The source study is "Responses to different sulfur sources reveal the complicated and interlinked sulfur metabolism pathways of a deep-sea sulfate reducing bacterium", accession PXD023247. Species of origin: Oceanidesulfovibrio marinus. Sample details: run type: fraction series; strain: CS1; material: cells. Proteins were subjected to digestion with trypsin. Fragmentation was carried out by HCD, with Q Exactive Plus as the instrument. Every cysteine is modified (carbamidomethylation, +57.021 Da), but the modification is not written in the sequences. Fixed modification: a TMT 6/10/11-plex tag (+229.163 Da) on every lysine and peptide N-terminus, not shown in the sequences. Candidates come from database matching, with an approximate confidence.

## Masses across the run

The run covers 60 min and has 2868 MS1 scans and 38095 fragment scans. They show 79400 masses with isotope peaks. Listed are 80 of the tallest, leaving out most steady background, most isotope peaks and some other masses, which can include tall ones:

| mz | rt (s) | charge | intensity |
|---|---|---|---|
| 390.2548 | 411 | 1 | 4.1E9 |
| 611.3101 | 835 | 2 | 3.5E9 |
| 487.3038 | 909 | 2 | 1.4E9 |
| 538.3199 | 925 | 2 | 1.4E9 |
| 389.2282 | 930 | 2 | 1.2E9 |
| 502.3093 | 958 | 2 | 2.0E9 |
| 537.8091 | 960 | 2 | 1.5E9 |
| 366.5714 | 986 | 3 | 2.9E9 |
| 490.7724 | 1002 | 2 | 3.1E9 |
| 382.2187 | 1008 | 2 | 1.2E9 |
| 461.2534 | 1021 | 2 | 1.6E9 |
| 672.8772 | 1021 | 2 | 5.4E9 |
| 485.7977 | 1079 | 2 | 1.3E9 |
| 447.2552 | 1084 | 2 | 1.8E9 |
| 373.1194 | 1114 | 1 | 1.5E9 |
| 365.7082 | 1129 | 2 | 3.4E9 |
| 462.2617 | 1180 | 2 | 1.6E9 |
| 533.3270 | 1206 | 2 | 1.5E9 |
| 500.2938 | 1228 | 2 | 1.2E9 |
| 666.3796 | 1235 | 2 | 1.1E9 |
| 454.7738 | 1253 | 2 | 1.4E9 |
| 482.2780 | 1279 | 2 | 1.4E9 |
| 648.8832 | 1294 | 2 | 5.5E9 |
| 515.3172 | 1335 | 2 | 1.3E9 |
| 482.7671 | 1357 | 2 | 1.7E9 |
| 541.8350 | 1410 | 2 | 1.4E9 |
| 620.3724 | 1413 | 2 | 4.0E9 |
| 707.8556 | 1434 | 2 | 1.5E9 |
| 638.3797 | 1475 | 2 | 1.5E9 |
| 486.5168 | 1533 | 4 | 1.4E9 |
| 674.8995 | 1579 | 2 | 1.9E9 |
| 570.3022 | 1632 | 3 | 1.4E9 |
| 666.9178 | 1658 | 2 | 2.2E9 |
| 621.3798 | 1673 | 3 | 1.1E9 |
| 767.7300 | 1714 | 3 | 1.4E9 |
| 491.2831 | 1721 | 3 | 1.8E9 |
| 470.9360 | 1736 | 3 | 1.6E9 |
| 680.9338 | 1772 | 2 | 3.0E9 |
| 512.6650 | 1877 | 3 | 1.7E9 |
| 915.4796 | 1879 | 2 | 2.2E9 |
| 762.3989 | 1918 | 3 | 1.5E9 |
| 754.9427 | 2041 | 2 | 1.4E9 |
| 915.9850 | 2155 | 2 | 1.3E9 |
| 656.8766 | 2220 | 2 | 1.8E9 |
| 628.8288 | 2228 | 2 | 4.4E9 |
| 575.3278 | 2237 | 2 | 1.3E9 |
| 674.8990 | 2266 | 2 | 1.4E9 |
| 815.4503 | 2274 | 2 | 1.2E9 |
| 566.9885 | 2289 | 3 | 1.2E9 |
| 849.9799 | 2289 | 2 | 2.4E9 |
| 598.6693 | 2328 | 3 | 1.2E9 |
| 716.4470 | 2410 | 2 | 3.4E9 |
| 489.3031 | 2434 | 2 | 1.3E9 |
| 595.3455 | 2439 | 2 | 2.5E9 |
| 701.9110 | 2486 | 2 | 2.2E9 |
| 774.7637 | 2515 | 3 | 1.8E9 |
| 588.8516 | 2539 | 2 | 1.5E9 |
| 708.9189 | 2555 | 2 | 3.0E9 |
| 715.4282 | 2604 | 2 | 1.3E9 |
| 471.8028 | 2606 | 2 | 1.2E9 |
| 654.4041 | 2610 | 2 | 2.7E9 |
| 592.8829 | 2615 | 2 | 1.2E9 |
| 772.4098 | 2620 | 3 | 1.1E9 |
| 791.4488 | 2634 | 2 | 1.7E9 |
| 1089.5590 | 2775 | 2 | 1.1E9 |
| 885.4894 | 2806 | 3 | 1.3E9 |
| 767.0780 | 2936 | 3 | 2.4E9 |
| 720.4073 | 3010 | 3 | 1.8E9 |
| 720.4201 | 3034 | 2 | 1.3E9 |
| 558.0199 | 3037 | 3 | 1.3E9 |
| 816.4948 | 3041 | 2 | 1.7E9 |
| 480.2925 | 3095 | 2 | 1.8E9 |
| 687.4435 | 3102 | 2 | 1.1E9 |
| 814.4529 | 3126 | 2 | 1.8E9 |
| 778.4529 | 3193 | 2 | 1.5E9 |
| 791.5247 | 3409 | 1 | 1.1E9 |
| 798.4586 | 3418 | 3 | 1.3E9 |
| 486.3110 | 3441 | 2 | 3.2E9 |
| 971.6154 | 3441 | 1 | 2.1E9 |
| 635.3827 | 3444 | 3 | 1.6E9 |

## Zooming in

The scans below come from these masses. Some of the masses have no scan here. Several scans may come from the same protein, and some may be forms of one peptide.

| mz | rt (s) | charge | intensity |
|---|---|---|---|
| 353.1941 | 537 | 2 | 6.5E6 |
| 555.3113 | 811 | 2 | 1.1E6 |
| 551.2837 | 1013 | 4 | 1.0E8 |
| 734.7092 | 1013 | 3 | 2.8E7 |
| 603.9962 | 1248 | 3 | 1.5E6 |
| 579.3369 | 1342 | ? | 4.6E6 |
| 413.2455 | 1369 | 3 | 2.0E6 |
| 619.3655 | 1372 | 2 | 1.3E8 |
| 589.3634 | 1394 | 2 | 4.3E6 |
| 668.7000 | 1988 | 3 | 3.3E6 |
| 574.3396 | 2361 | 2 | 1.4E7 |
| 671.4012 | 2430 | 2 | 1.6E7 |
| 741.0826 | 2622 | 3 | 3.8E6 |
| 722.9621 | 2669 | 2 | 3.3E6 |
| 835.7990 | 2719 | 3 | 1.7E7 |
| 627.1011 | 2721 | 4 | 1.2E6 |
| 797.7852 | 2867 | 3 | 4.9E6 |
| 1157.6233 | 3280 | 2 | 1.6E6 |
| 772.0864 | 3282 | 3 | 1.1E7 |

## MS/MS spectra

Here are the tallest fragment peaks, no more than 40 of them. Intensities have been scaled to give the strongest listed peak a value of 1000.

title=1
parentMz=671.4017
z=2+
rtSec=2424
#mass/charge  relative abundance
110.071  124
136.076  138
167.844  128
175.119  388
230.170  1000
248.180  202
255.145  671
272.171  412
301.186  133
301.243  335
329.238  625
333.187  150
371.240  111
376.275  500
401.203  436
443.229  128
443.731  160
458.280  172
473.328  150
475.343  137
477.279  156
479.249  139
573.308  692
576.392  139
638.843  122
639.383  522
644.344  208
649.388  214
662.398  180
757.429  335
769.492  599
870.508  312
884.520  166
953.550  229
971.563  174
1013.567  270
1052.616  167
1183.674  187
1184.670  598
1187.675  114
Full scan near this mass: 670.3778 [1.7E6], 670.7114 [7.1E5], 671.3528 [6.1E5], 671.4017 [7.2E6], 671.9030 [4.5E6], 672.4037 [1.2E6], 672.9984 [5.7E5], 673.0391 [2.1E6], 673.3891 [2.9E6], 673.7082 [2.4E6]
Likeliest peptide: VEDALLTVPR
Reliability: high, 99%
From: Protein-L-isoaspartate O-methyltransferase (pcm, A0ABX6NGF1)
Explained peaks:
175.119,y1
230.170,tag ion
255.145,y2-NH3
272.171,y2
301.243,a1
329.238,b1
371.240,y3
458.280,b2
573.308,b3
644.344,b4
662.398,precursor-H2O++
757.429,b5
769.492,y7
870.508,b6
884.520,y8
953.550,b7-H2O
971.563,b7
1013.567,y9
1052.616,b8-H2O

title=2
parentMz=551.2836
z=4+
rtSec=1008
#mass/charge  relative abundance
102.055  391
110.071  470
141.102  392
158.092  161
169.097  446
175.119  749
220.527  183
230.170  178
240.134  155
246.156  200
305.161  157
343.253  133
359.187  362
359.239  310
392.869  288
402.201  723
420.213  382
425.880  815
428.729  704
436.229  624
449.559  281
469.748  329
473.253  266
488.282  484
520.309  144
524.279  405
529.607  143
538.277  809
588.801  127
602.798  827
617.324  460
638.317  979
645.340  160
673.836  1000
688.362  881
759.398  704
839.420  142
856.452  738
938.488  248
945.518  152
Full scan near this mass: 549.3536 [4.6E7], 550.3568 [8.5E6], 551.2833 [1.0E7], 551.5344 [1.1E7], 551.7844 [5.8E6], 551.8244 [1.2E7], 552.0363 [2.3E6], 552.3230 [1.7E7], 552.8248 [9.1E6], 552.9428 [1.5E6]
Likeliest peptide: GADTAHGVHEAAPAAEELAR
Reliability: high, 99%
From: Hydroxyethylthiazole kinase (thiM, A0ABX6NDC2)
Explained peaks:
102.055,imm. E
110.071,imm. H
141.102,int(AP-CO)
158.092,y1-NH3
169.097,int(AP)
175.119,y1
230.170,tag ion
240.134,int(AAP)
246.156,y2
359.187,b9+++
359.239,y3
402.201,b10+++
420.213,b7++
425.880,b11+++
428.729,y8++
449.559,b12+++
469.748,b8++
473.253,b3
488.282,y4
538.277,b9++
602.798,b10++
617.324,y5
638.317,b11++
645.340,b5
673.836,b12++
688.362,y6
759.398,y7
839.420,b7
856.452,y8
938.488,b8

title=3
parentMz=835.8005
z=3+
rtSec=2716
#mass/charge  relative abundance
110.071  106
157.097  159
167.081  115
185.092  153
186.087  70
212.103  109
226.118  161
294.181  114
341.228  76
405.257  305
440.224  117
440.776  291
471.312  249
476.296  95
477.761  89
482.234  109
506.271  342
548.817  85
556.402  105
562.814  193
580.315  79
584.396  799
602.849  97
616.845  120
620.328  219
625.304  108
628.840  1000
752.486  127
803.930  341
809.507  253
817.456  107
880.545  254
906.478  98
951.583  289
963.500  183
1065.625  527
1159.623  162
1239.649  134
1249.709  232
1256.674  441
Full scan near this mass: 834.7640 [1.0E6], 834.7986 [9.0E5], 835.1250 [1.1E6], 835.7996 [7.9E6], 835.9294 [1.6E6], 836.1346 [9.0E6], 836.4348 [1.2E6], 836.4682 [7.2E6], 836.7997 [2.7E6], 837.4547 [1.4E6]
Likeliest peptide: LQIPAGAANPSPPVGPALGQHGLN
Reliability: high, 99%
From: Large ribosomal subunit protein uL11 (rplK, A0A6P1ZJY9)
Explained peaks:
110.071,imm. H
157.097,int(VG)
167.081,int(PS-H2O)
185.092,int(PS)
186.087,int(AN)
212.103,y4-NH3++
226.118,int(PAG)
294.181,int(PPV)
440.224,y4
471.312,b2
482.234,int(PAGAAN)
556.402,a3
580.315,y12++
584.396,b3
620.328,y13-NH3++
625.304,y6
628.840,y13++
752.486,b5
809.507,b6
880.545,b7
906.478,y9
951.583,b8
963.500,y10
1065.625,b9
1159.623,y12
1239.649,y13-NH3
1249.709,b11
1256.674,y13

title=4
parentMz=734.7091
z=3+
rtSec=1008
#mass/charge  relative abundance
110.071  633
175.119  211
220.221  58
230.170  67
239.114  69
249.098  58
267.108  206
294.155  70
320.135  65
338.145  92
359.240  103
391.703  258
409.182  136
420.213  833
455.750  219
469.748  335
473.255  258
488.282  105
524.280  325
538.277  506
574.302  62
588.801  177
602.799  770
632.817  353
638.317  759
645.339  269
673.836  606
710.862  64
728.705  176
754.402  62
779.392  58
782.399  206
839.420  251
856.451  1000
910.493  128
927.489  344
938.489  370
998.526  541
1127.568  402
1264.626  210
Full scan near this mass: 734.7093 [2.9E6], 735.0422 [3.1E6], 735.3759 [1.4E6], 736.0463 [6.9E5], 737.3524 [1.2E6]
The same neutral mass as scan 2, in a different charge state and at about the same time. The peaks in common include that scan's b9++, b10++, b11++, b12++, y1, y3, y4 and y8.
Likeliest peptide: GADTAHGVHEAAPAAEELAR
Reliability: high, 99%
From: Hydroxyethylthiazole kinase (thiM, A0ABX6NDC2)
Explained peaks:
110.071,imm. H
175.119,y1
230.170,tag ion
239.114,int(HE-CO)
249.098,int(HE-H2O)
267.108,int(HE)
294.155,int(HGV)
320.135,int(HEA-H2O)
338.145,int(HEA)
359.240,y3
391.703,b6++
409.182,int(HEAA)
420.213,b7++
469.748,b8++
473.255,b3
488.282,y4
538.277,b9++
574.302,b4
602.799,b10++
632.817,y12++
638.317,b11++
645.339,b5
673.836,b12++
710.862,y14++
728.705,precursor-H2O+++
754.402,a6
779.392,y15++
782.399,b6
839.420,b7
856.451,y8
910.493,a8
927.489,y9
938.489,b8
998.526,y10
1127.568,y11
1264.626,y12

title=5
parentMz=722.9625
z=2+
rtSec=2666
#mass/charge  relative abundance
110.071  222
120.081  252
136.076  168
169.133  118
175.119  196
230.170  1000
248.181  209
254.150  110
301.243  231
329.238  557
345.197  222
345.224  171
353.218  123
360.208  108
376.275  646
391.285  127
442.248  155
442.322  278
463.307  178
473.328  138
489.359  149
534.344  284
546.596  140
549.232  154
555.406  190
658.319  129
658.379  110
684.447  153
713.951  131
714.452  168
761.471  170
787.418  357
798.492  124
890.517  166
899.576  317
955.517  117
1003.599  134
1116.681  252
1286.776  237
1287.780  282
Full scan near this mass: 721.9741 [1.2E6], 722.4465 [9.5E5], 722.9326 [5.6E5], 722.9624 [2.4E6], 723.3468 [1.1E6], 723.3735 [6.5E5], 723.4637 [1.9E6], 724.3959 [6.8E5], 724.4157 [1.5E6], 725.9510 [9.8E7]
Likeliest peptide: VLLENIASK
Reliability: high, 99%
From: Glycine reductase (E8L03_00885, A0ABX6NAE7)
Explained peaks:
230.170,tag ion
301.243,a1
329.238,b1
376.275,y1
442.322,b2
463.307,y2
534.344,y3
555.406,b3
684.447,b4
713.951,precursor-H2O++
714.452,precursor-NH3++
761.471,y5
798.492,b5
890.517,y6
1003.599,y7
1116.681,y8

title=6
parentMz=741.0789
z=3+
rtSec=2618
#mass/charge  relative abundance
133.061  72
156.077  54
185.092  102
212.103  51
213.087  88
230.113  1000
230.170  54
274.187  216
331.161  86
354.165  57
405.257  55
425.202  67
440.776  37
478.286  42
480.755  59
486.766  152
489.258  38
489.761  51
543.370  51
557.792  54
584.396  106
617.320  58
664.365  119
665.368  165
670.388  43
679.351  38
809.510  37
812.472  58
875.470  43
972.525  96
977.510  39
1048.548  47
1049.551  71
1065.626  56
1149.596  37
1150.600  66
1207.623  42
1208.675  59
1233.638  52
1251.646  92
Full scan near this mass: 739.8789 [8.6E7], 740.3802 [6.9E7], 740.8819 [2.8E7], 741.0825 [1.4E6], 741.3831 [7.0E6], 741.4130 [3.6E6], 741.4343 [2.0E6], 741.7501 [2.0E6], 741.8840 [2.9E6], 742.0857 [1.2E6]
Relative to scan 3, this peptide measures about 284.16 Da lighter. The peaks in common include scan 3's b3, b6 and b9. Shifted by that mass, divided by the ion's charge: scan 3's y10 to 679.351 (y7 here), y12 to 875.470 (y9 here), y13 to 972.525 (y10 here), y13++ to 486.766 (y10++ here).
Likeliest peptide: LQIPAGAANPSPPVGPALGQH
Reliability: fairly high, 90%
From: Large ribosomal subunit protein uL11 (rplK, A0A6P1ZJY9)
Explained peaks:
156.077,y1
230.170,tag ion
486.766,y10++
584.396,b3
679.351,y7
809.510,b6
875.470,y9
972.525,y10
1065.626,b9

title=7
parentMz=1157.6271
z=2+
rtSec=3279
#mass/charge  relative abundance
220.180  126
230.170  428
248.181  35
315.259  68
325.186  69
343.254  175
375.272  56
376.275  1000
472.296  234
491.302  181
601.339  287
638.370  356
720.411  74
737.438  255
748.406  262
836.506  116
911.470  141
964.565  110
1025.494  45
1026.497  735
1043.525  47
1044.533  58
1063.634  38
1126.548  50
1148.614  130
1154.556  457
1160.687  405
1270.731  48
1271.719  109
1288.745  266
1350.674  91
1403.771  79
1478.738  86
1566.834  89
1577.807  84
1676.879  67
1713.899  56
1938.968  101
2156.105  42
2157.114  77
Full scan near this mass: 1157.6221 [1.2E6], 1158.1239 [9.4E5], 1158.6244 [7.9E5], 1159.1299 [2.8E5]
Likeliest peptide: LEEFYDQPVQVVFDK
Reliability: high, 99%
From: HD domain-containing protein (DQK91_01955, A0A6P1ZQ63)
Explained peaks:
230.170,tag ion
315.259,a1
325.186,int(QPV)
343.254,b1
376.275,y1
472.296,b2
491.302,y2
601.339,b3
638.370,y3
720.411,y4-NH3
737.438,y4
748.406,b4
836.506,y5
911.470,b5
964.565,y6
1026.497,b6
1063.634,y7
1148.614,precursor-H2O++
1154.556,b7
1160.687,y8
1270.731,y9-H2O
1271.719,y9-NH3
1288.745,y9
1350.674,b9
1403.771,y10
1478.738,b10
1566.834,y11
1577.807,b11
1676.879,b12
1713.899,y12
1938.968,b14

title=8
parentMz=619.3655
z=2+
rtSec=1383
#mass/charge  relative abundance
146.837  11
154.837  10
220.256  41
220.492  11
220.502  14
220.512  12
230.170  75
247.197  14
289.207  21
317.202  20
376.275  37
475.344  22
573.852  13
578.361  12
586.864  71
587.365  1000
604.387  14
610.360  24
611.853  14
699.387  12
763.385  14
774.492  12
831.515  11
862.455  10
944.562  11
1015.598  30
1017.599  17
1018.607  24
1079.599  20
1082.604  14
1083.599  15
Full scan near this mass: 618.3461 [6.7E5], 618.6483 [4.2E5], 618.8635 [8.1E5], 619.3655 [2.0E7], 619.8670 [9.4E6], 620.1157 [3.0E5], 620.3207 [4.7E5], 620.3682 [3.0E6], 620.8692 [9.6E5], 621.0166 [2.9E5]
Likeliest peptide: SM[Oxidation]GIEVK
Reliability: high, 99%
From: Large ribosomal subunit protein uL11 (rplK, A0A6P1ZJY9)
Explained peaks:
230.170,tag ion
289.207,a1
317.202,b1
376.275,y1
475.344,y2
587.365,y3-NH3
604.387,y3
610.360,precursor-H2O++
699.387,b5-CH4SO
763.385,b5
774.492,y5
862.455,b6

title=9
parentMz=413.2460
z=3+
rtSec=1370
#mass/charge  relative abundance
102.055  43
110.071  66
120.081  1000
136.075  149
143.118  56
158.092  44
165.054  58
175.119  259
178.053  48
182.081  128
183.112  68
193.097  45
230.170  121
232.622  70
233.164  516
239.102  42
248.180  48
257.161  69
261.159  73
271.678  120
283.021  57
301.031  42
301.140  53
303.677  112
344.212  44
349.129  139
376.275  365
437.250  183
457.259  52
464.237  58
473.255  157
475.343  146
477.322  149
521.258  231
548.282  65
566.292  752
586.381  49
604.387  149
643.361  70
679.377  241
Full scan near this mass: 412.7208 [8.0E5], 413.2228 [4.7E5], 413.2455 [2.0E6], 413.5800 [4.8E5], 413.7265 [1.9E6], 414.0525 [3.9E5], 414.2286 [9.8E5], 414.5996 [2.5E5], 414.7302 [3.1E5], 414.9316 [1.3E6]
Same neutral mass as scan 8, in a different charge state and at about the same time. Shared peaks include that scan's y1, y2 and y3.
Likeliest peptide: SM[Oxidation]GIEVK
Reliability: high, 99%
From: Large ribosomal subunit protein uL11 (rplK, A0A6P1ZJY9)
Explained peaks:
102.055,imm. E
230.170,tag ion
376.275,y1
457.259,b3-CH4SO
464.237,b2
475.343,y2
521.258,b3
604.387,y3

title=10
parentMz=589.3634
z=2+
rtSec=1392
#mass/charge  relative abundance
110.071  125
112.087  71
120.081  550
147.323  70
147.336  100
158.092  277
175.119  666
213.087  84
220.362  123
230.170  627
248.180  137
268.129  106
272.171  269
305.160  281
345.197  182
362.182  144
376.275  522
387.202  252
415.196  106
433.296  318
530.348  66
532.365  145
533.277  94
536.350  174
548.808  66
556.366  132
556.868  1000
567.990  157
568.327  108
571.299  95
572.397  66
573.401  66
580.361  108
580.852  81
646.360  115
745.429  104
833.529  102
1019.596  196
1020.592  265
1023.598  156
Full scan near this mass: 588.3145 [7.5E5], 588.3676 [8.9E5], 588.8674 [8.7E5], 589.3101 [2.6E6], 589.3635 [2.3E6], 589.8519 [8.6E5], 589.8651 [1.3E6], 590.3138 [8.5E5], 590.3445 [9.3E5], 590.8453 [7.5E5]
Likeliest peptide: DSTLVGK
Reliability: high, 99%
From: Potassium channel protein (DQK91_07160, A0A6P1ZLY7)
Explained peaks:
230.170,tag ion
345.197,b1
376.275,y1
433.296,y2
532.365,y3
533.277,b3
580.361,precursor-H2O++
580.852,precursor-NH3++
646.360,b4
745.429,b5
833.529,y6

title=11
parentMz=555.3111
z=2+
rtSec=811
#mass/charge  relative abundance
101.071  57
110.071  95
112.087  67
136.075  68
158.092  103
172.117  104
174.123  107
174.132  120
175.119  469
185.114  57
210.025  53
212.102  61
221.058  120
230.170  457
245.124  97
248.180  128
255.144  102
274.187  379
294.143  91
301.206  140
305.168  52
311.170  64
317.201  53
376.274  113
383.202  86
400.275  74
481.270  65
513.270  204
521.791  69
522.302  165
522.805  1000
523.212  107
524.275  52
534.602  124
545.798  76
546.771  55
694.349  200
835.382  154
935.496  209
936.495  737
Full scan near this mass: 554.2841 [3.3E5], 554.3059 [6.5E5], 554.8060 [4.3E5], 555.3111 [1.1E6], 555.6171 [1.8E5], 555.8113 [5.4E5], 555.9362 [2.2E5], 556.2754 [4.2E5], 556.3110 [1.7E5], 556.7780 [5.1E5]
Likeliest peptide: unidentified

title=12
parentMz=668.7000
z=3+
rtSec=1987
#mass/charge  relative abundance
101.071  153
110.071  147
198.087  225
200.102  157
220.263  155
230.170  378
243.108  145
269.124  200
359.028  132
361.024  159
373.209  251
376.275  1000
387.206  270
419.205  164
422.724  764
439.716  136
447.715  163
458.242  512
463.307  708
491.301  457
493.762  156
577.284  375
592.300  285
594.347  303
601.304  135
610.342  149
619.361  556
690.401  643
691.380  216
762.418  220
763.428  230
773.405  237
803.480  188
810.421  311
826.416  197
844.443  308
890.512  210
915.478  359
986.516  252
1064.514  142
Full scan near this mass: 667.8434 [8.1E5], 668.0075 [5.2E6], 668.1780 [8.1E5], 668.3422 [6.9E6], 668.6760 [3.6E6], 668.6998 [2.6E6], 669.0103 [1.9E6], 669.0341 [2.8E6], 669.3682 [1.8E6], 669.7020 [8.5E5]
Likeliest peptide: AM[Oxidation]EPVAAAQSLAQDK
Reliability: high, 99%
From: HD domain-containing protein (DQK91_01955, A0A6P1ZQ63)
Explained peaks:
101.071,imm. Q
230.170,tag ion
376.275,y1
491.301,y2
577.284,b3
610.342,b4-CH4SO
619.361,y3
690.401,y4
773.405,b5
803.480,y5
844.443,b6
890.512,y6
915.478,b7
986.516,b8

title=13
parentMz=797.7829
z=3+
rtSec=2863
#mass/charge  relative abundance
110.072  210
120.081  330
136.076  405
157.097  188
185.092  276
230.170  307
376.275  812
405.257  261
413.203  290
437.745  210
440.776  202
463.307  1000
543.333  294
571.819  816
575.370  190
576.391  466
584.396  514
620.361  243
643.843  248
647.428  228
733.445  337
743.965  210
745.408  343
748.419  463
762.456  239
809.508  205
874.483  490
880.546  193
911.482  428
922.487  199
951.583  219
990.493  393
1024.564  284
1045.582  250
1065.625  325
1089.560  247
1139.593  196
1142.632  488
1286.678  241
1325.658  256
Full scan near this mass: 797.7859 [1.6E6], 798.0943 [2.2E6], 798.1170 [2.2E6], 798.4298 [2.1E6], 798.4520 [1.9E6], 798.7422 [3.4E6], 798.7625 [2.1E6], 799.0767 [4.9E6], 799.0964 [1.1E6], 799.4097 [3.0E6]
Against scan 3, the neutral mass is about 114.05 Da lighter. The peaks in common include that scan's b3, b6, b7, b8 and b9. Shifted by that mass, divided by the ion's charge: that scan's y12 to 1045.582 (y11 here), y13 to 1142.632 (y12 here), y13++ to 571.819 (y12++ here).
Likeliest peptide: LQIPAGAANPSPPVGPALGQHGL
Reliability: fairly high, 90%
From: Large ribosomal subunit protein uL11 (rplK, A0A6P1ZJY9)
Explained peaks:
110.072,imm. H
230.170,tag ion
571.819,y12++
584.396,b3
809.508,b6
880.546,b7
951.583,b8
1045.582,y11
1065.625,b9
1142.632,y12

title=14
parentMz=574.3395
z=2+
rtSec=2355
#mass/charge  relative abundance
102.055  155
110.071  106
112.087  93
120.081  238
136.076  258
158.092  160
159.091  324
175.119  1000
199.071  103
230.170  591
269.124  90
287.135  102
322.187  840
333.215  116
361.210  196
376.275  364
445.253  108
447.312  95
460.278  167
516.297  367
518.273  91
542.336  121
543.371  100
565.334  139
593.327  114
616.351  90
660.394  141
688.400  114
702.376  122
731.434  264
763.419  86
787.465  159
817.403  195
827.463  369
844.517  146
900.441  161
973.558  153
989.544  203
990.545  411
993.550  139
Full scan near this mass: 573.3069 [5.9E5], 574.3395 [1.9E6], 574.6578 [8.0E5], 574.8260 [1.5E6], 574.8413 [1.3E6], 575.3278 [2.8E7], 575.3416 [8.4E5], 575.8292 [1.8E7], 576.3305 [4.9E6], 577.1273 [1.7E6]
Likeliest peptide: MVLSALER
Reliability: high, 99%
From: DUF2254 domain-containing protein (E8L03_10495, A0ABX6NGI4)
Explained peaks:
102.055,imm. E
112.087,imm. R-NH3
158.092,y1-NH3
175.119,y1
230.170,tag ion
287.135,y2-NH3
333.215,a1
361.210,b1
460.278,b2
565.334,precursor-H2O++
660.394,b4
688.400,y6
731.434,b5
787.465,y7
844.517,b6
973.558,b7

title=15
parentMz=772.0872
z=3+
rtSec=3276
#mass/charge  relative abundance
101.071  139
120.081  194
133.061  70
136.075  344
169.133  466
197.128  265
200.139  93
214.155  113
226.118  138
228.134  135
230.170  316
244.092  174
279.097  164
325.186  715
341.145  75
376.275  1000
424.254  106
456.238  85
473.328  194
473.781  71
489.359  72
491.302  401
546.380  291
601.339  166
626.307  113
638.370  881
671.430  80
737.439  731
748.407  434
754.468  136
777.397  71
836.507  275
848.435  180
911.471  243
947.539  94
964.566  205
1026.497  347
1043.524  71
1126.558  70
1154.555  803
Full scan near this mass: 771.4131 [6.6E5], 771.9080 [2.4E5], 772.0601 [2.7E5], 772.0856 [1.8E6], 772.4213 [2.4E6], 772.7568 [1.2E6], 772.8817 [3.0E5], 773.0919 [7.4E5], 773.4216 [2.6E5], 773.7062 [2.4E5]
The same neutral mass as scan 7, at another charge and at about the same time. Shared peaks include scan 7's b6, b7, y1, y2, y3, y4, y5 and y6.
Likeliest peptide: LEEFYDQPVQVVFDK
Reliability: high, 99%
From: HD domain-containing protein (DQK91_01955, A0A6P1ZQ63)
Explained peaks:
101.071,imm. Q
120.081,imm. F
136.075,imm. Y
169.133,int(PV-CO)
197.128,int(PV)
200.139,int(VQ-CO)
226.118,int(QP)
228.134,int(VQ)
230.170,tag ion
244.092,int(DQ)
279.097,int(YD)
325.186,int(QPV)
341.145,int(DQP)
376.275,y1
424.254,int(PVQV)
473.781,y6-H2O++
491.302,y2
601.339,b3
638.370,y3
737.439,y4
748.407,b4
836.507,y5
911.471,b5
947.539,y6-NH3
964.566,y6
1026.497,b6
1126.558,a7
1154.555,b7

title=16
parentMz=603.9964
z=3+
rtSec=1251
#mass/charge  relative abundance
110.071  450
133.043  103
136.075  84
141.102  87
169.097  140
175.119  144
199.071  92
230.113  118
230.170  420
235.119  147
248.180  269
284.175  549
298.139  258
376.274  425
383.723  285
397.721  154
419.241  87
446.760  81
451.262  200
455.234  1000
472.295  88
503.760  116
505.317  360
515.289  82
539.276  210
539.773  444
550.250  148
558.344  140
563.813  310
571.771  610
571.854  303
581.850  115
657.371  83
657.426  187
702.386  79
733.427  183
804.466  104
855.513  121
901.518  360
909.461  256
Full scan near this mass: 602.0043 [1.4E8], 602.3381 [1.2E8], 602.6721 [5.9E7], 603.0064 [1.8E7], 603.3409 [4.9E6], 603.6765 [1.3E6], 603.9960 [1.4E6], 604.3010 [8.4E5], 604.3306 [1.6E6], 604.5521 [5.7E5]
Likeliest peptide: LEQGHDPAEVEK
Reliability: high, 99%
From: Glycine reductase (E8L03_00885, A0ABX6NAE7)
Explained peaks:
110.071,imm. H
141.102,int(PA-CO)
169.097,int(PA)
230.170,tag ion
298.139,int(PAE)
376.274,y1
397.721,b5++
451.262,y6++
455.234,b6++
472.295,b2
503.760,b7++
505.317,y2
539.276,b8++
657.371,b4
733.427,y4
804.466,y5
901.518,y6
909.461,b6

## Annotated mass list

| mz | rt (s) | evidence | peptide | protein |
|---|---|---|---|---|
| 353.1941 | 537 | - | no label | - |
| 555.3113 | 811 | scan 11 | no label | - |
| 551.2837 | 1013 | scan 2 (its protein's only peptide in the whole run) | GADTAHGVHEAAPAAEELAR | thiM (rests on one peptide) |
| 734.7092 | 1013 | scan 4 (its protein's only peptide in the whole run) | GADTAHGVHEAAPAAEELAR | thiM (rests on one peptide) |
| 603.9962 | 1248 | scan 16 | LEQGHDPAEVEK | Glycine reductase (A0ABX6NAE7) |
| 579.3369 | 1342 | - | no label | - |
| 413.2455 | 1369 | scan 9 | SM[Oxidation]GIEVK | rplK |
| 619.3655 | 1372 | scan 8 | SM[Oxidation]GIEVK | rplK |
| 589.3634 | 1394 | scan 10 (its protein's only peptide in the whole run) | DSTLVGK | Potassium channel protein (A0A6P1ZLY7) (rests on one peptide) |
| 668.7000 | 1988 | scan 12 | AM[Oxidation]EPVAAAQSLAQDK | HD domain-containing protein (A0A6P1ZQ63) |
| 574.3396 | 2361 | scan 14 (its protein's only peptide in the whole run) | MVLSALER | DUF2254 domain-containing protein (A0ABX6NGI4) (rests on one peptide) |
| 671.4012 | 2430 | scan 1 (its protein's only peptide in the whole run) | VEDALLTVPR | pcm (rests on one peptide) |
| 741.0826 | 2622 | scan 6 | LQIPAGAANPSPPVGPALGQH | rplK |
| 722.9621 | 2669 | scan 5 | VLLENIASK | Glycine reductase (A0ABX6NAE7) |
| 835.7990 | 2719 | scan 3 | LQIPAGAANPSPPVGPALGQHGLN | rplK |
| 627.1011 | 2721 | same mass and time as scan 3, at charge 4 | LQIPAGAANPSPPVGPALGQHGLN | rplK |
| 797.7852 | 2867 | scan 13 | LQIPAGAANPSPPVGPALGQHGL | rplK |
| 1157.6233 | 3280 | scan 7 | LEEFYDQPVQVVFDK | HD domain-containing protein (A0A6P1ZQ63) |
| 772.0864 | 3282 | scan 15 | LEEFYDQPVQVVFDK | HD domain-containing protein (A0A6P1ZQ63) |

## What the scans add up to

- Scans 3, 6, 8, 9 and 13: 4 peptides of Large ribosomal subunit protein uL11 (rplK, A0A6P1ZJY9). These scans cover residues 11-34 and 134-140 of its 141 residues.
- Scans 5 and 16: 2 peptides of Glycine reductase (E8L03_00885, A0ABX6NAE7). These scans cover residues 142-153 and 187-195 of its 511 residues.
- Scans 7, 12 and 15: 2 peptides of HD domain-containing protein (DQK91_01955, A0A6P1ZQ63). These scans cover residues 117-131 and 298-312 of its 331 residues.